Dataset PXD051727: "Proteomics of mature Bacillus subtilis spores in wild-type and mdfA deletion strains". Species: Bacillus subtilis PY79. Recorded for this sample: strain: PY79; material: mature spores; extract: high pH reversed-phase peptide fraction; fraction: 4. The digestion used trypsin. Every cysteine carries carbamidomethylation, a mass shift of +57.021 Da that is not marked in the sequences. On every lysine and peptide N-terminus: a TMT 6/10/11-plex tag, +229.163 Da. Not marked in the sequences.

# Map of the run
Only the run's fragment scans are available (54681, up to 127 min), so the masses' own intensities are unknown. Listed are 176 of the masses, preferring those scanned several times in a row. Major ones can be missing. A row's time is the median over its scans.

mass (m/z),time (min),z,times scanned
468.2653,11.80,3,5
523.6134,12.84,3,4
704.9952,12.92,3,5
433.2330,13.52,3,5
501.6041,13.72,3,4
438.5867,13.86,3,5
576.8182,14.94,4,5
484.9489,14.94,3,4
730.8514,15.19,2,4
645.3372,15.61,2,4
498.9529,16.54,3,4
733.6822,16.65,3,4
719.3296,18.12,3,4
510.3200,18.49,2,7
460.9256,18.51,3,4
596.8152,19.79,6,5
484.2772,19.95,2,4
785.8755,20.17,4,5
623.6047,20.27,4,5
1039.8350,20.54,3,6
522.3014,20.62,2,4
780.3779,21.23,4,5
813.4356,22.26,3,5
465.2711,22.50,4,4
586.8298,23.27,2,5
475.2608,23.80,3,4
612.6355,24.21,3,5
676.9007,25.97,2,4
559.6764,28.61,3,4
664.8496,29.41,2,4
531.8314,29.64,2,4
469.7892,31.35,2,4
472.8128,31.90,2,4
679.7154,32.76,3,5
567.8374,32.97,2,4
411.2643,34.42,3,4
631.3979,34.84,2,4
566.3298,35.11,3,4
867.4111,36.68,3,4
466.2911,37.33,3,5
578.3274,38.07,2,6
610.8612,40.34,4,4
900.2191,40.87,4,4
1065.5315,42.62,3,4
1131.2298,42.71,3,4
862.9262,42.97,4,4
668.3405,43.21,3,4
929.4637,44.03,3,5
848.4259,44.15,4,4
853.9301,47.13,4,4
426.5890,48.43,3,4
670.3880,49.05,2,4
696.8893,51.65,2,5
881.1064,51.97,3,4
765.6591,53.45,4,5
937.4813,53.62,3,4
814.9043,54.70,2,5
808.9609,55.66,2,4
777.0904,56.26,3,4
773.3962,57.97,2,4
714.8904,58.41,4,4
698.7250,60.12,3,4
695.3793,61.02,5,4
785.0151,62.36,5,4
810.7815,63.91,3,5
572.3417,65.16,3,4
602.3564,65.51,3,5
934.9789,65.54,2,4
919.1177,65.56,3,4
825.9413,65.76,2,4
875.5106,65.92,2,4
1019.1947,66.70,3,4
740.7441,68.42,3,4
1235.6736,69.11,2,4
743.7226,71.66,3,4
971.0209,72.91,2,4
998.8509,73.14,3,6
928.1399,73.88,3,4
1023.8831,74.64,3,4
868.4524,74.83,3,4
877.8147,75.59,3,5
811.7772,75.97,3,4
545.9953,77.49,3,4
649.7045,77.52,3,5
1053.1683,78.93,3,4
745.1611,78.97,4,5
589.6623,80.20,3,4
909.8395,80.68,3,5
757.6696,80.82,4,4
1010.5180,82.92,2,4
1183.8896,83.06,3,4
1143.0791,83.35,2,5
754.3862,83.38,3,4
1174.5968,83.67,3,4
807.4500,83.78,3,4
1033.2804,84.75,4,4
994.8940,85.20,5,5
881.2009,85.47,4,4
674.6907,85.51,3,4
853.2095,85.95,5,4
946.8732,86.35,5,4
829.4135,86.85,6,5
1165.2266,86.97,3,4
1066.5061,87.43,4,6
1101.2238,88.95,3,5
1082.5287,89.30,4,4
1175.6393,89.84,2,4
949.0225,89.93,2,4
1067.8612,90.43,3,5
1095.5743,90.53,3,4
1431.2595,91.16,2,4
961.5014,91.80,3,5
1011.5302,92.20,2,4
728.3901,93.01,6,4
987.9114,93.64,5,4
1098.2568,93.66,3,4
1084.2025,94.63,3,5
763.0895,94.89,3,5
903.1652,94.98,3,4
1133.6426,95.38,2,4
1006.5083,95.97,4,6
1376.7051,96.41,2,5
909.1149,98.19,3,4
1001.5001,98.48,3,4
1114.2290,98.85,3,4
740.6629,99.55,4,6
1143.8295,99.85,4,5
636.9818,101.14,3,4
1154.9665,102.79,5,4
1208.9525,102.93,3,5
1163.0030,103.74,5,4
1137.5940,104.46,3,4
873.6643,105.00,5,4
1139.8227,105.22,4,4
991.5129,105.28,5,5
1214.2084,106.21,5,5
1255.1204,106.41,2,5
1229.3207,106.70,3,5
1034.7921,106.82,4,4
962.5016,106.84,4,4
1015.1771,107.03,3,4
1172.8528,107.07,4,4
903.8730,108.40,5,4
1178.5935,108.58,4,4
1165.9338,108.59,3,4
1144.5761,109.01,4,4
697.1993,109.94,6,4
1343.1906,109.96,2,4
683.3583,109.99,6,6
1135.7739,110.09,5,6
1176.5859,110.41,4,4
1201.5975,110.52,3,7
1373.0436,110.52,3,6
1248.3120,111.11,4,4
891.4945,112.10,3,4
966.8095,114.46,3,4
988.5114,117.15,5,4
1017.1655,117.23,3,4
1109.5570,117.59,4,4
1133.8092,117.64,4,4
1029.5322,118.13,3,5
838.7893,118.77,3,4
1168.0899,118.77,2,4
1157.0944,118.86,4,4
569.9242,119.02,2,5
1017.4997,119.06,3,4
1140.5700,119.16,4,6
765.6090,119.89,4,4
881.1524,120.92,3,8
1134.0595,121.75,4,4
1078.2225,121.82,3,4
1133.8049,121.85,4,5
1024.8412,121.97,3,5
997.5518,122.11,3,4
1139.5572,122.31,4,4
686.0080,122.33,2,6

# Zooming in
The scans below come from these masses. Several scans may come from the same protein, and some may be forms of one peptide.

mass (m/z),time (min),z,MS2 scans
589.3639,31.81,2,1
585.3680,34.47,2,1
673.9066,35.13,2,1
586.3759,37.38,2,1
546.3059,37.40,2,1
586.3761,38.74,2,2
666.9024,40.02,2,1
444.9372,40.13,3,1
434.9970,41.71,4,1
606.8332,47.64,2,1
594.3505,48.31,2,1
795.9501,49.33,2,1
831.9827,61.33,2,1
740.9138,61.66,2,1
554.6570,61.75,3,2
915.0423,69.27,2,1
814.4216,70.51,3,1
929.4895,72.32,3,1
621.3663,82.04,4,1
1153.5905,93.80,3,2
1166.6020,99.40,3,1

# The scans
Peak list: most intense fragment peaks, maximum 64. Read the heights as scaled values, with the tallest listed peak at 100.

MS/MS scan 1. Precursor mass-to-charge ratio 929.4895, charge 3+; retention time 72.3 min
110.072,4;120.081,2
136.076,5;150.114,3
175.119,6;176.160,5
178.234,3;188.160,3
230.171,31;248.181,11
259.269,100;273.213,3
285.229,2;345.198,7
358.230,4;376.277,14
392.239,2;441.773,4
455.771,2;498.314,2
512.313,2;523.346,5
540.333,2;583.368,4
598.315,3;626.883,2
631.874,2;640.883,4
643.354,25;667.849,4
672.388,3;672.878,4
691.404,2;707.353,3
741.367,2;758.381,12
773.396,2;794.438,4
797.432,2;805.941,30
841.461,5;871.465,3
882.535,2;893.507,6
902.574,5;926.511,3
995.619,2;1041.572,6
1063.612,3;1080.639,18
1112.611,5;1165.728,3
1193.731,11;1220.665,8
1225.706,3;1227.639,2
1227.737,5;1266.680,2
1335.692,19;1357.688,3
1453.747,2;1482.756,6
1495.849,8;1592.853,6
Possible peptides:
- N[Deamidated]NRPVVLGISTNDALGLN[Deamidated]GTNLM[Oxidation]R	0.80
- NN[Deamidated]RPVVLGISTNDALGLN[Deamidated]GTNLM[Oxidation]R	0.10
The fragments leave the site open.
Source protein: Dipicolinate synthase subunit B (dpaB, Q04810)
Explained peaks for the leading candidate: 175.119 = y1; 707.353 = y6; 345.198 = b1; 455.771 = b6++; 512.313 = b7++; 1080.639 = b8; 1193.731 = b9; 640.883 = b10++; 691.404 = b11++; 1495.849 = b12; 805.941 = b13++; 841.461 = b14++; 926.511 = b16++; 643.354 = y6-CH4SO; 758.381 = y7-CH4SO; 871.465 = y8-CH4SO; 1041.572 = y10-CH4SO; 1112.611 = y11-CH4SO; 1227.639 = y12-CH4SO; 598.315 = b3-NH3; 794.438 = b5-NH3; 893.507 = b6-NH3; 1063.612 = b8-NH3; 631.874 = b10-H2O++; 1592.853 = b13-H2O; 797.432 = b13-NH3++; 1165.728 = a9; 230.171 = tag ion

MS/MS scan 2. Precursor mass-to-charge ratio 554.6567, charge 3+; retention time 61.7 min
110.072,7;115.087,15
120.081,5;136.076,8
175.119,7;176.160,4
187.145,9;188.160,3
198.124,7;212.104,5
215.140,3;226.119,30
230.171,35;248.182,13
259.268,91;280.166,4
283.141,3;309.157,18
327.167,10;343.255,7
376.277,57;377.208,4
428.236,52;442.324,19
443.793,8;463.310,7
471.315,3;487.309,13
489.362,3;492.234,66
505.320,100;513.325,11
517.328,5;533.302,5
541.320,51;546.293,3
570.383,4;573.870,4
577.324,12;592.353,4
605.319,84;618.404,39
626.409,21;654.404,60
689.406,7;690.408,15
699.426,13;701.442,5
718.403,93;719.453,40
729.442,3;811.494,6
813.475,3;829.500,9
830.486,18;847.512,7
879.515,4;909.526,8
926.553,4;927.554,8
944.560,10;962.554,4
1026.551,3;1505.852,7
Possible peptides:
- M[Oxidation]DLLPQTIEK	0.99
Source protein: Dipicolinate synthase subunit B (dpaB, Q04810)
Explained peaks: 376.277 = y1; 505.320 = y2; 618.404 = y3; 719.453 = y4; 847.512 = y5; 944.560 = y6; 377.208 = b1; 492.234 = b2; 605.319 = b3; 718.403 = b4; 487.309 = y2-H2O; 701.442 = y4-H2O; 829.500 = y5-H2O; 830.486 = y5-NH3; 926.553 = y6-H2O; 428.236 = b2-CH4SO; 541.320 = b3-CH4SO; 654.404 = b4-CH4SO; 879.515 = b6-CH4SO; 1026.551 = b7-H2O; 577.324 = a3; 690.408 = a4; 187.145 = int. TI-CO; 198.124 = int. PQ-CO; 215.140 = int. TI; 226.119 = int. PQ; 309.157 = int. PQT-H2O; 327.167 = int. PQT; 230.171 = tag ion

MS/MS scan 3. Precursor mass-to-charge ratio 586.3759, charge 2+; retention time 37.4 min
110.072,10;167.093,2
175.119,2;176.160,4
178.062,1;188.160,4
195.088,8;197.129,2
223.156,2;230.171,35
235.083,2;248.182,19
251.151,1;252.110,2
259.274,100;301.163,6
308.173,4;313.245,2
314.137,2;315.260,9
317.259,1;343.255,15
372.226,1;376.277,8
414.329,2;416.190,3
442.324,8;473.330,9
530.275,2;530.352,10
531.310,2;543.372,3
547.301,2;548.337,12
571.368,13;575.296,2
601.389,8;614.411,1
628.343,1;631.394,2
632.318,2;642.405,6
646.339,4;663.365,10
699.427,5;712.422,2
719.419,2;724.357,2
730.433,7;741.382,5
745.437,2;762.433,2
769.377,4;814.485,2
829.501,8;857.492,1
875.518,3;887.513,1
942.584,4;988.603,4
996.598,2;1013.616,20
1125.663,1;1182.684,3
Possible peptides:
- LVEAGPK	0.99
Source protein: NADH dehydrogenase-like protein YjlD (yjlD, P80861)
Explained peaks: 376.277 = y1; 473.330 = y2; 530.352 = y3; 601.389 = y4; 730.433 = y5; 829.501 = y6; 343.255 = b1; 442.324 = b2; 571.368 = b3; 642.405 = b4; 699.427 = b5; 712.422 = y5-H2O; 315.260 = a1; 414.329 = a2; 543.372 = a3; 614.411 = a4; 230.171 = tag ion

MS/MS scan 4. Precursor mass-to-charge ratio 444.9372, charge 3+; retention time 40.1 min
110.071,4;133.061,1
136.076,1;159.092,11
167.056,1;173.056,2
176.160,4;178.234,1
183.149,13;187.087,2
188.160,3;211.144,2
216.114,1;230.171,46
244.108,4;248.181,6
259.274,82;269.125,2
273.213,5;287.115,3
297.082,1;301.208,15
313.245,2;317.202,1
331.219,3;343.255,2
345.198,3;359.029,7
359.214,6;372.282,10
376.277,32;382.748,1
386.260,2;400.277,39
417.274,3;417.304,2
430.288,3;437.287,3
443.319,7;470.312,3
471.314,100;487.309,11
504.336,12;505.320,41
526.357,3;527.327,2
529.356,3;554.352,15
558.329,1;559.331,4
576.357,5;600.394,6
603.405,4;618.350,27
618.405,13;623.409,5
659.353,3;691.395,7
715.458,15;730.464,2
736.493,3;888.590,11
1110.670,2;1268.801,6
Possible peptides:
- AVAM[Oxidation]PLEK	0.99
Source protein: NADH dehydrogenase-like protein YjlD (yjlD, P80861)
Explained peaks: 376.277 = y1; 505.320 = y2; 618.405 = y3; 715.458 = y4; 301.208 = b1; 400.277 = b2; 471.314 = b3; 618.350 = b4; 487.309 = y2-H2O; 600.394 = y3-H2O; 554.352 = b4-CH4SO; 273.213 = a1; 372.282 = a2; 443.319 = a3; 183.149 = int. PL-CO; 211.144 = int. PL; 230.171 = tag ion

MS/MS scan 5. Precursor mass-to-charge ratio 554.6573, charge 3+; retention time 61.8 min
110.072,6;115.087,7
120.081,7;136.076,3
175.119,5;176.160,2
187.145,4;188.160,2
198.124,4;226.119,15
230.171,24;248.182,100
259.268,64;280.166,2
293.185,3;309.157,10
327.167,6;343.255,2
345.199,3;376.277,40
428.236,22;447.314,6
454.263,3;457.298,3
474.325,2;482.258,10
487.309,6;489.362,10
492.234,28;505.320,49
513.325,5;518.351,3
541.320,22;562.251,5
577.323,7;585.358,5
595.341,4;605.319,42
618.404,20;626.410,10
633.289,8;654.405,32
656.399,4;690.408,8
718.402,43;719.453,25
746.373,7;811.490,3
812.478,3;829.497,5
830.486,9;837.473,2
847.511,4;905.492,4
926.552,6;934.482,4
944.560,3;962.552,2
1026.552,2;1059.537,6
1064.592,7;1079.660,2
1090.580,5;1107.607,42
Same precursor as scan 2 and at about the same time. Recurring here: scan 2's b3, b4, y1, y2, y3, y4, y5 and y6.
Possible peptides:
- M[Oxidation]DLLPQTIEK	0.99
Source protein: Dipicolinate synthase subunit B (dpaB, Q04810)
Explained peaks: 376.277 = y1; 505.320 = y2; 618.404 = y3; 719.453 = y4; 847.511 = y5; 944.560 = y6; 492.234 = b2; 605.319 = b3; 718.402 = b4; 487.309 = y2-H2O; 829.497 = y5-H2O; 830.486 = y5-NH3; 926.552 = y6-H2O; 428.236 = b2-CH4SO; 541.320 = b3-CH4SO; 654.405 = b4-CH4SO; 1026.552 = b7-H2O; 577.323 = a3; 690.408 = a4; 309.157 = int. PQT-H2O; 327.167 = int. PQT; 230.171 = tag ion

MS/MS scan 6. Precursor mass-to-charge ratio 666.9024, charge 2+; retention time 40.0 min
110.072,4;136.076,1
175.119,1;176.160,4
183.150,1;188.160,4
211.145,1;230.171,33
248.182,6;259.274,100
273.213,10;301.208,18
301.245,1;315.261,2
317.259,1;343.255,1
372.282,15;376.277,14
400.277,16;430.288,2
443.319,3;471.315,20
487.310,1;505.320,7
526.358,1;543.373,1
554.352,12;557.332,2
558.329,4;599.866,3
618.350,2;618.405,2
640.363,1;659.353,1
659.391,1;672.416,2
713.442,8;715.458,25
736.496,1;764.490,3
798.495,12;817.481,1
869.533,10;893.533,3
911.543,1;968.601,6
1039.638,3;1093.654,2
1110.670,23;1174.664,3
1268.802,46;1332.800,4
Same neutral mass as scan 4, in a different charge state and at about the same time. The peaks in common include scan 4's b1, b2, b3, b4, y1, y2, y3 and y4.
Possible peptides:
- AVAM[Oxidation]PLEK	0.99
Source protein: NADH dehydrogenase-like protein YjlD (yjlD, P80861)
Explained peaks: 376.277 = y1; 505.320 = y2; 618.405 = y3; 715.458 = y4; 301.208 = b1; 400.277 = b2; 471.315 = b3; 618.350 = b4; 487.310 = y2-H2O; 798.495 = y5-CH4SO; 869.533 = y6-CH4SO; 968.601 = y7-CH4SO; 554.352 = b4-CH4SO; 764.490 = b6-CH4SO; 893.533 = b7-CH4SO; 273.213 = a1; 372.282 = a2; 443.319 = a3; 1332.800 = parent; 230.171 = tag ion

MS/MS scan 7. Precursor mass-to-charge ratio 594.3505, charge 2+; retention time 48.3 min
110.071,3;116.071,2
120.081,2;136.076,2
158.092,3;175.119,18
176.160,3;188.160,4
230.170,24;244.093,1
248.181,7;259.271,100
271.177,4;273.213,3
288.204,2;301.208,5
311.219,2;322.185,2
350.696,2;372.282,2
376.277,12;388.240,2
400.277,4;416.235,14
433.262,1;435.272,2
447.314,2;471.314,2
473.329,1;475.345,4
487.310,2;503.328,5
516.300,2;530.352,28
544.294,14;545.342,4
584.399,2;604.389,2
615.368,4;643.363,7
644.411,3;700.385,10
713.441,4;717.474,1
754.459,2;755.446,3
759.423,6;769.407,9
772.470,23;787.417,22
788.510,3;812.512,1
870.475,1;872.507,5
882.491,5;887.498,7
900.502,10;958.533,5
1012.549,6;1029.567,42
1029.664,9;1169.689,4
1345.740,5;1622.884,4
Possible peptides:
- ADQVGSLLR	0.99
Source protein: Uncharacterized protein YxjG (yxjG, P42318)
Explained peaks: 175.119 = y1; 288.204 = y2; 545.342 = y5; 644.411 = y6; 772.470 = y7; 887.498 = y8; 301.208 = b1; 416.235 = b2; 544.294 = b3; 643.363 = b4; 700.385 = b5; 787.417 = b6; 900.502 = b7; 158.092 = y1-NH3; 271.177 = y2-NH3; 754.459 = y7-H2O; 755.446 = y7-NH3; 870.475 = y8-NH3; 769.407 = b6-H2O; 882.491 = b7-H2O; 273.213 = a1; 388.240 = a2; 516.300 = a3; 615.368 = a4; 759.423 = a6; 872.507 = a7; 230.170 = tag ion

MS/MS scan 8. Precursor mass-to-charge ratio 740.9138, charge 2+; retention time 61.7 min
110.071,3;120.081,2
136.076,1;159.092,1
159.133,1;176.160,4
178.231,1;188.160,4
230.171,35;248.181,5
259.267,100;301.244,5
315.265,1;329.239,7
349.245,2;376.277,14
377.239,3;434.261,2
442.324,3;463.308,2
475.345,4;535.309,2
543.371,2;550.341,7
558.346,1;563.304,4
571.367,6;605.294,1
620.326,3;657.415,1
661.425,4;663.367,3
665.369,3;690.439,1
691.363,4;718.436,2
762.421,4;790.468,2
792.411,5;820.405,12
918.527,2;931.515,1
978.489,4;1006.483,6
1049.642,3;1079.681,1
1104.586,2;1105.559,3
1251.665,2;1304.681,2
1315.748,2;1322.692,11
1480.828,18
Possible peptides:
- FGEGAEWVK	0.99
Source protein: Dipicolinate synthase subunit B (dpaB, Q04810)
Explained peaks: 376.277 = y1; 475.345 = y2; 661.425 = y3; 790.468 = y4; 918.527 = y6; 1104.586 = y8; 377.239 = b1; 434.261 = b2; 563.304 = b3; 620.326 = b4; 691.363 = b5; 820.405 = b6; 1006.483 = b7; 1105.559 = b8; 349.245 = a1; 535.309 = a3; 663.367 = a5; 792.411 = a6; 978.489 = a7; 1480.828 = parent; 120.081 = imm F; 159.092 = imm W; 230.171 = tag ion

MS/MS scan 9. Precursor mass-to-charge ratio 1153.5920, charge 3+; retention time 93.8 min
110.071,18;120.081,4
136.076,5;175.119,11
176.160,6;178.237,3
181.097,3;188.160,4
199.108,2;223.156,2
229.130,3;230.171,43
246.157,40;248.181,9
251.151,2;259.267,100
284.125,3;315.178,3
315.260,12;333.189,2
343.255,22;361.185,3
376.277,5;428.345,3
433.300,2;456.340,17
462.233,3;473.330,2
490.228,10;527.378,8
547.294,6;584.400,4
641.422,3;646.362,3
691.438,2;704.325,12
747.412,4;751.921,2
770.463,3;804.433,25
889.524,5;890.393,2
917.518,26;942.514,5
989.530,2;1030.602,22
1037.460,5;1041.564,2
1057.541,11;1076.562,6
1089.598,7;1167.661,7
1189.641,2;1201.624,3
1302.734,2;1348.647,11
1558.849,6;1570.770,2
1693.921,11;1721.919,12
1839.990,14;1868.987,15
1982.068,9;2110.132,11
Possible peptides: unassigned

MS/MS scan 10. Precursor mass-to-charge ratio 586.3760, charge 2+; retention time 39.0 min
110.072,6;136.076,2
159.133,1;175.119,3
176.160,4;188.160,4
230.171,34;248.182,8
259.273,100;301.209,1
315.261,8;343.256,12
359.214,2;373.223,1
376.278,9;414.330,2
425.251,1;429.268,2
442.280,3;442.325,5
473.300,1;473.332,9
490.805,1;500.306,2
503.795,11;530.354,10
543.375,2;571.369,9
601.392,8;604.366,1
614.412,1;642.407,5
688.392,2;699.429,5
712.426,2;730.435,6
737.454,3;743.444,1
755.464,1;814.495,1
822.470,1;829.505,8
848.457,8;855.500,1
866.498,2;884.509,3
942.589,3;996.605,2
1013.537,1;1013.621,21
Same precursor as scan 3, but 2 min later. Shared peaks include that scan's b4, b5, y1, y2, y3, y4, y5 and y6.
Possible peptides:
- LVEAGPK	0.99
Source protein: NADH dehydrogenase-like protein YjlD (yjlD, P80861)
Explained peaks: 376.278 = y1; 473.332 = y2; 530.354 = y3; 601.392 = y4; 730.435 = y5; 829.505 = y6; 343.256 = b1; 442.325 = b2; 571.369 = b3; 642.407 = b4; 699.429 = b5; 712.426 = y5-H2O; 315.261 = a1; 414.330 = a2; 543.375 = a3; 614.412 = a4; 230.171 = tag ion

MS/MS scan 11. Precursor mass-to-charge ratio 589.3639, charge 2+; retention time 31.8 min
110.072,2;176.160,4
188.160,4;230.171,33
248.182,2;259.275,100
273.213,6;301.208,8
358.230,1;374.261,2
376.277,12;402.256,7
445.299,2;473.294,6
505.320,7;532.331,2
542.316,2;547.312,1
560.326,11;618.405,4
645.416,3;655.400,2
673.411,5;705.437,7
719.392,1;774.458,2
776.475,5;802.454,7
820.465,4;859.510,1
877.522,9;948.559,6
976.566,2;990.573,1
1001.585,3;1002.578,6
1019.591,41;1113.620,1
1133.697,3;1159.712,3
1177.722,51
Possible peptides:
- ATASLEK	0.99
Source protein: NADH dehydrogenase-like protein YjlD (yjlD, P80861)
Explained peaks: 376.277 = y1; 505.320 = y2; 618.405 = y3; 705.437 = y4; 776.475 = y5; 877.522 = y6; 301.208 = b1; 402.256 = b2; 473.294 = b3; 560.326 = b4; 673.411 = b5; 802.454 = b6; 859.510 = y6-H2O; 542.316 = b4-H2O; 655.400 = b5-H2O; 273.213 = a1; 374.261 = a2; 445.299 = a3; 532.331 = a4; 645.416 = a5; 774.458 = a6; 1177.722 = parent; 230.171 = tag ion

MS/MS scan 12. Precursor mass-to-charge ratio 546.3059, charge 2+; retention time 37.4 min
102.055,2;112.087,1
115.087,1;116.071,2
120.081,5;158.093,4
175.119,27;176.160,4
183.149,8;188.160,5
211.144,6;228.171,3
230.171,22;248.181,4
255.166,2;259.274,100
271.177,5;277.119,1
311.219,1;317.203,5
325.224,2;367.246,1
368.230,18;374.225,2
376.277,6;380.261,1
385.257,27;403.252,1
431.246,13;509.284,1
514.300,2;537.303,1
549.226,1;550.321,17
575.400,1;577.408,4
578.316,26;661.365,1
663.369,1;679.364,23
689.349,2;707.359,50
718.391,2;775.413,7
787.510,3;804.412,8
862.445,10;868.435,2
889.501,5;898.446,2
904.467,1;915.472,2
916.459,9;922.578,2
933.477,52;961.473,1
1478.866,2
Possible peptides:
- SGGFEPLR	0.99
Source protein: Uncharacterized protein YxjG (yxjG, P42318)
Explained peaks: 175.119 = y1; 385.257 = y3; 514.300 = y4; 661.365 = y5; 718.391 = y6; 775.413 = y7; 317.203 = b1; 374.225 = b2; 431.246 = b3; 578.316 = b4; 707.359 = b5; 804.412 = b6; 158.093 = y1-NH3; 271.177 = y2-NH3; 367.246 = y3-H2O; 368.230 = y3-NH3; 689.349 = b5-H2O; 403.252 = a3; 550.321 = a4; 679.364 = a5; 537.303 = parent-H2O++; 102.055 = imm E; 112.087 = imm R-NH3; 120.081 = imm F; 230.171 = tag ion

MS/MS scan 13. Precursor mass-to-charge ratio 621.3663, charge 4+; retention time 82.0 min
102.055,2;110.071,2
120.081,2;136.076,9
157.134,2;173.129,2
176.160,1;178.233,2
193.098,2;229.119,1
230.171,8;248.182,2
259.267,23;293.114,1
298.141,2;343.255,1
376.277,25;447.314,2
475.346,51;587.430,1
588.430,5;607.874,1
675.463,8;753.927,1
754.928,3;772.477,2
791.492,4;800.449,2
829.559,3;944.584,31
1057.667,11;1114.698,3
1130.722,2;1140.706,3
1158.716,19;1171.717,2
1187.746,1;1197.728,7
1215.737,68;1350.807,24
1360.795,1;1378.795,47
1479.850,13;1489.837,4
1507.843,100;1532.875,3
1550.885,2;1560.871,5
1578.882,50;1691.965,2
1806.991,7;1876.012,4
Possible peptides:
- KIEDLTGYEAIDSIVK with an M+1 precursor	0.99
Source protein: Dipicolinate synthase subunit B (dpaB, Q04810)
Explained peaks: 376.277 = y1; 475.346 = y2; 588.430 = y3; 675.463 = y4; 587.430 = b1; 829.559 = b3; 944.584 = b4; 1057.667 = b5; 1158.716 = b6; 1215.737 = b7; 1378.795 = b8; 1507.843 = b9; 1578.882 = b10; 1691.965 = b11; 1806.991 = b12; 772.477 = y5-H2O; 1140.706 = b6-H2O; 1197.728 = b7-H2O; 1360.795 = b8-H2O; 1489.837 = b9-H2O; 1560.871 = b10-H2O; 1876.012 = b13-H2O; 1130.722 = a6; 1187.746 = a7; 1350.807 = a8; 1479.850 = a9; 1550.885 = a10; 229.119 = int. DL; 293.114 = int. YE; 102.055 = imm E; 136.076 = imm Y; 230.171 = tag ion

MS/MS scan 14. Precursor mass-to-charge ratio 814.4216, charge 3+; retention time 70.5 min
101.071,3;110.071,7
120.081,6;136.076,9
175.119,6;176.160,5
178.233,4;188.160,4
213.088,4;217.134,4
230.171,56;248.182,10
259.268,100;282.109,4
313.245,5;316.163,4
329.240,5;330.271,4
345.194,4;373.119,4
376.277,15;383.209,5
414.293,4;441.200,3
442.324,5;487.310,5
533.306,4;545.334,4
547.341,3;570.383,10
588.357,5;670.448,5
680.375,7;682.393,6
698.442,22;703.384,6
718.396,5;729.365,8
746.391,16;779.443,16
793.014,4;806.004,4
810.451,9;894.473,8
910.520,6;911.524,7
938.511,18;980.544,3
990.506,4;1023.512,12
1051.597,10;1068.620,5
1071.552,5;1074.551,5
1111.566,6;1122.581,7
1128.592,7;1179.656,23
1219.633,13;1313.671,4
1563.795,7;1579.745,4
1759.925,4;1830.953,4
Possible peptides:
- ALMHQQLQPILVENYQGND with an M+1 precursor	0.80
Source protein: Dipicolinate synthase subunit B (dpaB, Q04810), if the peptide is right
Explained peaks: 414.293 = b2; 545.334 = b3; 682.393 = b4; 810.451 = b5; 938.511 = b6; 1051.597 = b7; 1179.656 = b8; 910.520 = a6; 101.071 = imm Q; 110.071 = imm H; 136.076 = imm Y; 230.171 = tag ion; 911.524 = a6 13C

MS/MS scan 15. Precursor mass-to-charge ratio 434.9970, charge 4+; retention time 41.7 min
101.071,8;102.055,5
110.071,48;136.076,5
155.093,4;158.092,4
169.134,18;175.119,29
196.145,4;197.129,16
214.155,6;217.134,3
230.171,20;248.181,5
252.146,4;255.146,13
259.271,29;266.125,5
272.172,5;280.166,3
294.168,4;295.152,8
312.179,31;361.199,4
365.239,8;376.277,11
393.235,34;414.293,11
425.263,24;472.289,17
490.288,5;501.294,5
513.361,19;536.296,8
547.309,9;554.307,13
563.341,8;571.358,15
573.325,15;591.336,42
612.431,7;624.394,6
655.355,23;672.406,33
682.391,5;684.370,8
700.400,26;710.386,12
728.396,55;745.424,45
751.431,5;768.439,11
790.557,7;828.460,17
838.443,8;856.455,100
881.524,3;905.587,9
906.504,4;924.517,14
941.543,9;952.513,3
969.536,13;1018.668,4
Possible peptides:
- YPTHQIITELHR	0.99
Source protein: NADH dehydrogenase-like protein YjlD (yjlD, P80861)
Explained peaks: 175.119 = y1; 312.179 = y2; 425.263 = y3; 554.307 = y4; 655.355 = y5; 768.439 = y6; 881.524 = y7; 393.235 = b1; 490.288 = b2; 591.336 = b3; 728.396 = b4; 856.455 = b5; 969.536 = b6; 158.092 = y1-NH3; 294.168 = y2-H2O; 295.152 = y2-NH3; 536.296 = y4-H2O; 573.325 = b3-H2O; 710.386 = b4-H2O; 838.443 = b5-H2O; 952.513 = b6-NH3; 365.239 = a1; 563.341 = a3; 700.400 = a4; 828.460 = a5; 941.543 = a6; 266.125 = int. HQ; 101.071 = imm Q; 102.055 = imm E; 110.071 = imm H; 136.076 = imm Y; 230.171 = tag ion

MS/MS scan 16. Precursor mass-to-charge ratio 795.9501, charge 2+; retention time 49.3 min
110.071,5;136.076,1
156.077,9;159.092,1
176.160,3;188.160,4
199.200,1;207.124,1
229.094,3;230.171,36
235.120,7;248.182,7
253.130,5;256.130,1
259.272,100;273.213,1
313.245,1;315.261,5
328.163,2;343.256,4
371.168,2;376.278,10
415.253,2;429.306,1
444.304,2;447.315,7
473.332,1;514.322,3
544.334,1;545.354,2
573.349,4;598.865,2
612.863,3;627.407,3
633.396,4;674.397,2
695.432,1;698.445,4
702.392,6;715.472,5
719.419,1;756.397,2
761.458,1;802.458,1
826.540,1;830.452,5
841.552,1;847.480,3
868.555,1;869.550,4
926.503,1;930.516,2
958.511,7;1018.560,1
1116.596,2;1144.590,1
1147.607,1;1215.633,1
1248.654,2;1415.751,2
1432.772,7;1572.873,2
Possible peptides:
- LTEEQQWAK	0.99
Source protein: Uncharacterized protein YxjG (yxjG, P42318) (or a close relative)
Explained peaks: 376.278 = y1; 447.315 = y2; 633.396 = y3; 761.458 = y4; 1018.560 = y6; 1147.607 = y7; 1248.654 = y8; 343.256 = b1; 444.304 = b2; 573.349 = b3; 702.392 = b4; 830.452 = b5; 958.511 = b6; 1144.590 = b7; 1215.633 = b8; 429.306 = y2-H2O; 315.261 = a1; 545.354 = a3; 674.397 = a4; 802.458 = a5; 930.516 = a6; 1116.596 = a7; 159.092 = imm W; 230.171 = tag ion

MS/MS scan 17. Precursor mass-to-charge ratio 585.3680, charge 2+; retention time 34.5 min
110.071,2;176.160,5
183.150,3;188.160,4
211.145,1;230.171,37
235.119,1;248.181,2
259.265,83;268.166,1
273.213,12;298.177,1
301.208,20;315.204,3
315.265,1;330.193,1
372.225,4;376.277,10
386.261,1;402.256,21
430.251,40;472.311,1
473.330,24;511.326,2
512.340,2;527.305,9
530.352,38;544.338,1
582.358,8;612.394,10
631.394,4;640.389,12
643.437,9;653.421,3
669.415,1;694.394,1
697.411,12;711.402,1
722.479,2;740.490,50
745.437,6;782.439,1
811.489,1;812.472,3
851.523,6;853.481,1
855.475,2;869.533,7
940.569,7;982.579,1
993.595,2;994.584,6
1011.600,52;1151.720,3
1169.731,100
Possible peptides:
- AEPLGPK	0.99
Source protein: Dipicolinate synthase subunit B (dpaB, Q04810)
Explained peaks: 376.277 = y1; 473.330 = y2; 530.352 = y3; 643.437 = y4; 740.490 = y5; 869.533 = y6; 301.208 = b1; 430.251 = b2; 527.305 = b3; 640.389 = b4; 697.411 = b5; 512.340 = y3-H2O; 851.523 = y6-H2O; 273.213 = a1; 402.256 = a2; 612.394 = a4; 669.415 = a5; 1169.731 = parent; 183.150 = int. PL-CO; 211.145 = int. PL; 268.166 = int. PLG; 230.171 = tag ion

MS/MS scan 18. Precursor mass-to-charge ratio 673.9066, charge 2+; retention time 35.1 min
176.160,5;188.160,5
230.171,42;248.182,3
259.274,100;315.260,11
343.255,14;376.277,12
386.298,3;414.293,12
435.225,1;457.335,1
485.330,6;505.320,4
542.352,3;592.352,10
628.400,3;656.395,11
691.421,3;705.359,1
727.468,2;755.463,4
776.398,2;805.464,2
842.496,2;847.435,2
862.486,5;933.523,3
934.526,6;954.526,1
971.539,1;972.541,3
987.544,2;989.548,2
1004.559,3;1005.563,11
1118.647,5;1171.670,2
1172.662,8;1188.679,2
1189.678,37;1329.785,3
Possible peptides:
- LAAGNVSEK	0.99
Source protein: NADH dehydrogenase-like protein YjlD (yjlD, P80861)
Explained peaks: 376.277 = y1; 505.320 = y2; 592.352 = y3; 691.421 = y4; 805.464 = y5; 862.486 = y6; 933.523 = y7; 1004.559 = y8; 343.255 = b1; 414.293 = b2; 485.330 = b3; 542.352 = b4; 656.395 = b5; 755.463 = b6; 842.496 = b7; 971.539 = b8; 315.260 = a1; 386.298 = a2; 457.335 = a3; 628.400 = a5; 727.468 = a6; 230.171 = tag ion

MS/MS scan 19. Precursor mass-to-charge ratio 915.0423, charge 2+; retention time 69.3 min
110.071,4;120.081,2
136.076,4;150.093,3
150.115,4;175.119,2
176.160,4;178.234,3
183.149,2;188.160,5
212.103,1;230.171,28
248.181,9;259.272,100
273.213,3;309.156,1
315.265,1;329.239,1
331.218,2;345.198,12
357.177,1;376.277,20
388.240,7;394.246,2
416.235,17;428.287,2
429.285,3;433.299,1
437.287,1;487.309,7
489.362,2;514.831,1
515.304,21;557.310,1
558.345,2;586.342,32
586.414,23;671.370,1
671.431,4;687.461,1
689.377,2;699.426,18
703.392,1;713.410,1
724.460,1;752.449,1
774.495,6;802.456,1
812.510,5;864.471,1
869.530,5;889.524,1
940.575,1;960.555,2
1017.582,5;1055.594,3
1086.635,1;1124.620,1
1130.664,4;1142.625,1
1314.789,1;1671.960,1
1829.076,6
Possible peptides:
- DAVAIIGAN[Deamidated]STPLK	0.99
Source protein: NADH dehydrogenase-like protein YjlD (yjlD, P80861)
Explained peaks: 376.277 = y1; 489.362 = y2; 586.414 = y3; 687.461 = y4; 774.495 = y5; 889.524 = y6; 960.555 = y7; 1017.582 = y8; 1130.664 = y9; 1314.789 = y11; 345.198 = b1; 416.235 = b2; 515.304 = b3; 586.342 = b4; 699.426 = b5; 812.510 = b6; 869.530 = b7; 940.575 = b8; 1055.594 = b9; 1142.625 = b10; 1124.620 = b10-H2O; 388.240 = a2; 487.309 = a3; 558.345 = a4; 671.431 = a5; 1829.076 = parent; 357.177 = int. IGAN[Deamidated]; 230.171 = tag ion

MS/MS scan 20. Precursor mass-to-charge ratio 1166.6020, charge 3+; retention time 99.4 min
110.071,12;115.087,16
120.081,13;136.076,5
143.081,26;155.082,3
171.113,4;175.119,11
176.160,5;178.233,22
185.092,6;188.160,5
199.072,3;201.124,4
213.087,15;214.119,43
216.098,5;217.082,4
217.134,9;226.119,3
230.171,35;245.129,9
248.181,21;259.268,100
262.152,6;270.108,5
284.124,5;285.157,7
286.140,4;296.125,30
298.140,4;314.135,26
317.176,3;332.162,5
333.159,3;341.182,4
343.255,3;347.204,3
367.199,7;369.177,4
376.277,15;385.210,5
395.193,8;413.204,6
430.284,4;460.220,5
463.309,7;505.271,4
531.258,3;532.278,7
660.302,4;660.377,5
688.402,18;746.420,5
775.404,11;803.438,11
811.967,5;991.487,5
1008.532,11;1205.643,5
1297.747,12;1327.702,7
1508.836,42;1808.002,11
Possible peptides: unidentified

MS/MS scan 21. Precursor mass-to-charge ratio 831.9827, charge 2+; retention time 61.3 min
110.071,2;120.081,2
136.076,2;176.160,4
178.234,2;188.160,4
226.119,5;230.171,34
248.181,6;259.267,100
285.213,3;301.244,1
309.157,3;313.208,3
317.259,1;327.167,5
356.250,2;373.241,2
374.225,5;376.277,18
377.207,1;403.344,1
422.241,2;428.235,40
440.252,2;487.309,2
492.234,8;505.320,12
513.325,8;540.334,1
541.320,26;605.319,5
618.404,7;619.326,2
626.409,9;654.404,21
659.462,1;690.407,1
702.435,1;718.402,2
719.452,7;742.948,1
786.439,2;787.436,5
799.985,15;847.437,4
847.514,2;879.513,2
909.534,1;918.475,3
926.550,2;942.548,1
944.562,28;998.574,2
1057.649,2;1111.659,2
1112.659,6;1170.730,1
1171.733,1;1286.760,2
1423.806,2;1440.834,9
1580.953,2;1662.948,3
Possible peptides:
- M[Oxidation]DLLPQTIEK with an M+1 precursor	0.99
Source protein: Dipicolinate synthase subunit B (dpaB, Q04810)
Explained peaks: 376.277 = y1; 505.320 = y2; 618.404 = y3; 719.452 = y4; 847.514 = y5; 944.562 = y6; 1057.649 = y7; 1170.730 = y8; 377.207 = b1; 492.234 = b2; 605.319 = b3; 718.402 = b4; 487.309 = y2-H2O; 926.550 = y6-H2O; 428.235 = b2-CH4SO; 541.320 = b3-CH4SO; 654.404 = b4-CH4SO; 879.513 = b6-CH4SO; 690.407 = a4; 309.157 = int. PQT-H2O; 327.167 = int. PQT; 440.252 = int. LPQT; 230.171 = tag ion; 1171.733 = y8 13C

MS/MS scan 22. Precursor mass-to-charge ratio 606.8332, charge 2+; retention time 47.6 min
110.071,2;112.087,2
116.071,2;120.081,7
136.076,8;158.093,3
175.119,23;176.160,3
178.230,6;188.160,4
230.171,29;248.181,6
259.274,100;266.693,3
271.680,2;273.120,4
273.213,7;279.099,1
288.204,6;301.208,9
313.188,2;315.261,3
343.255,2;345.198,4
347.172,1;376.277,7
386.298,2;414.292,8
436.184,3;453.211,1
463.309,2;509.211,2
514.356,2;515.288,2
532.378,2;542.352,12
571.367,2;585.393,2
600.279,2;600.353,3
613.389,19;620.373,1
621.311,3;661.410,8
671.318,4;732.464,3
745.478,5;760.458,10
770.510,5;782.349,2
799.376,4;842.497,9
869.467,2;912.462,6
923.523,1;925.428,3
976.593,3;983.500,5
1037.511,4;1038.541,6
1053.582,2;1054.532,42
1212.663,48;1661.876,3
Possible peptides:
- AIQAFYDR	0.99
Source protein: Uncharacterized protein YxjG (yxjG, P42318)
Explained peaks: 175.119 = y1; 453.211 = y3; 600.279 = y4; 671.318 = y5; 799.376 = y6; 912.462 = y7; 301.208 = b1; 414.292 = b2; 542.352 = b3; 613.389 = b4; 760.458 = b5; 923.523 = b6; 1038.541 = b7; 158.093 = y1-NH3; 273.120 = y2-NH3; 436.184 = y3-NH3; 782.349 = y6-NH3; 273.213 = a1; 386.298 = a2; 514.356 = a3; 585.393 = a4; 732.464 = a5; 1212.663 = parent; 313.188 = int. IQA; 347.172 = int. QAF; 112.087 = imm R-NH3; 120.081 = imm F; 136.076 = imm Y; 230.171 = tag ion

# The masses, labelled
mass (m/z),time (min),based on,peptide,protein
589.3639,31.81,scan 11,ATASLEK,yjlD
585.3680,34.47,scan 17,AEPLGPK,dpaB
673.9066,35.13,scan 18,LAAGNVSEK,yjlD
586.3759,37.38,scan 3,LVEAGPK,yjlD
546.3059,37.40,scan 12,SGGFEPLR,yxjG
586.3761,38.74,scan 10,LVEAGPK,yjlD
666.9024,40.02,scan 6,AVAM[Oxidation]PLEK,yjlD
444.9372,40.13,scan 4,AVAM[Oxidation]PLEK,yjlD
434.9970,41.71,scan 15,YPTHQIITELHR,yjlD
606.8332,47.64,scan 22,AIQAFYDR,yxjG
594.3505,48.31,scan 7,ADQVGSLLR,yxjG
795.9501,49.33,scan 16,LTEEQQWAK,yxjG (or a close relative)
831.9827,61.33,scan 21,M[Oxidation]DLLPQTIEK with an M+1 precursor,dpaB
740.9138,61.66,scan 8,FGEGAEWVK,dpaB
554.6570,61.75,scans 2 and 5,M[Oxidation]DLLPQTIEK,dpaB
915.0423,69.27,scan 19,DAVAIIGAN[Deamidated]STPLK,yjlD
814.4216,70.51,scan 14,ALMHQQLQPILVENYQGND with an M+1 precursor (uncertain),"dpaB, if the peptide is right"
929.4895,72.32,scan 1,N[Deamidated]NRPVVLGISTNDALGLN[Deamidated]GTNLM[Oxidation]R (site uncertain),dpaB
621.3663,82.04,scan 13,KIEDLTGYEAIDSIVK with an M+1 precursor,dpaB
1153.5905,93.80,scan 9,unknown,-
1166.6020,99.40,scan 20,unknown,-

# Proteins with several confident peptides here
- Scans 1, 2, 5, 8, 13, 17 and 21: 5 peptides of Dipicolinate synthase subunit B (dpaB, Q04810). These scans cover residues 52-83, 121-144 and 172-181 of its 200 residues. Scan 14 may belong here too.
- Scans 3, 4, 6, 10, 11, 15, 18 and 19: 6 peptides of NADH dehydrogenase-like protein YjlD (yjlD, P80861). These scans cover residues 38-66, 195-201, 214-220 and 352-365 of its 392 residues.
- Scans 7, 12, 16 and 22: 4 peptides of Uncharacterized protein YxjG (yxjG, P42318). These scans cover residues 22-30, 184-191, 290-297 and 357-365 of its 378 residues. 1 of the peptides could also come from a close relative.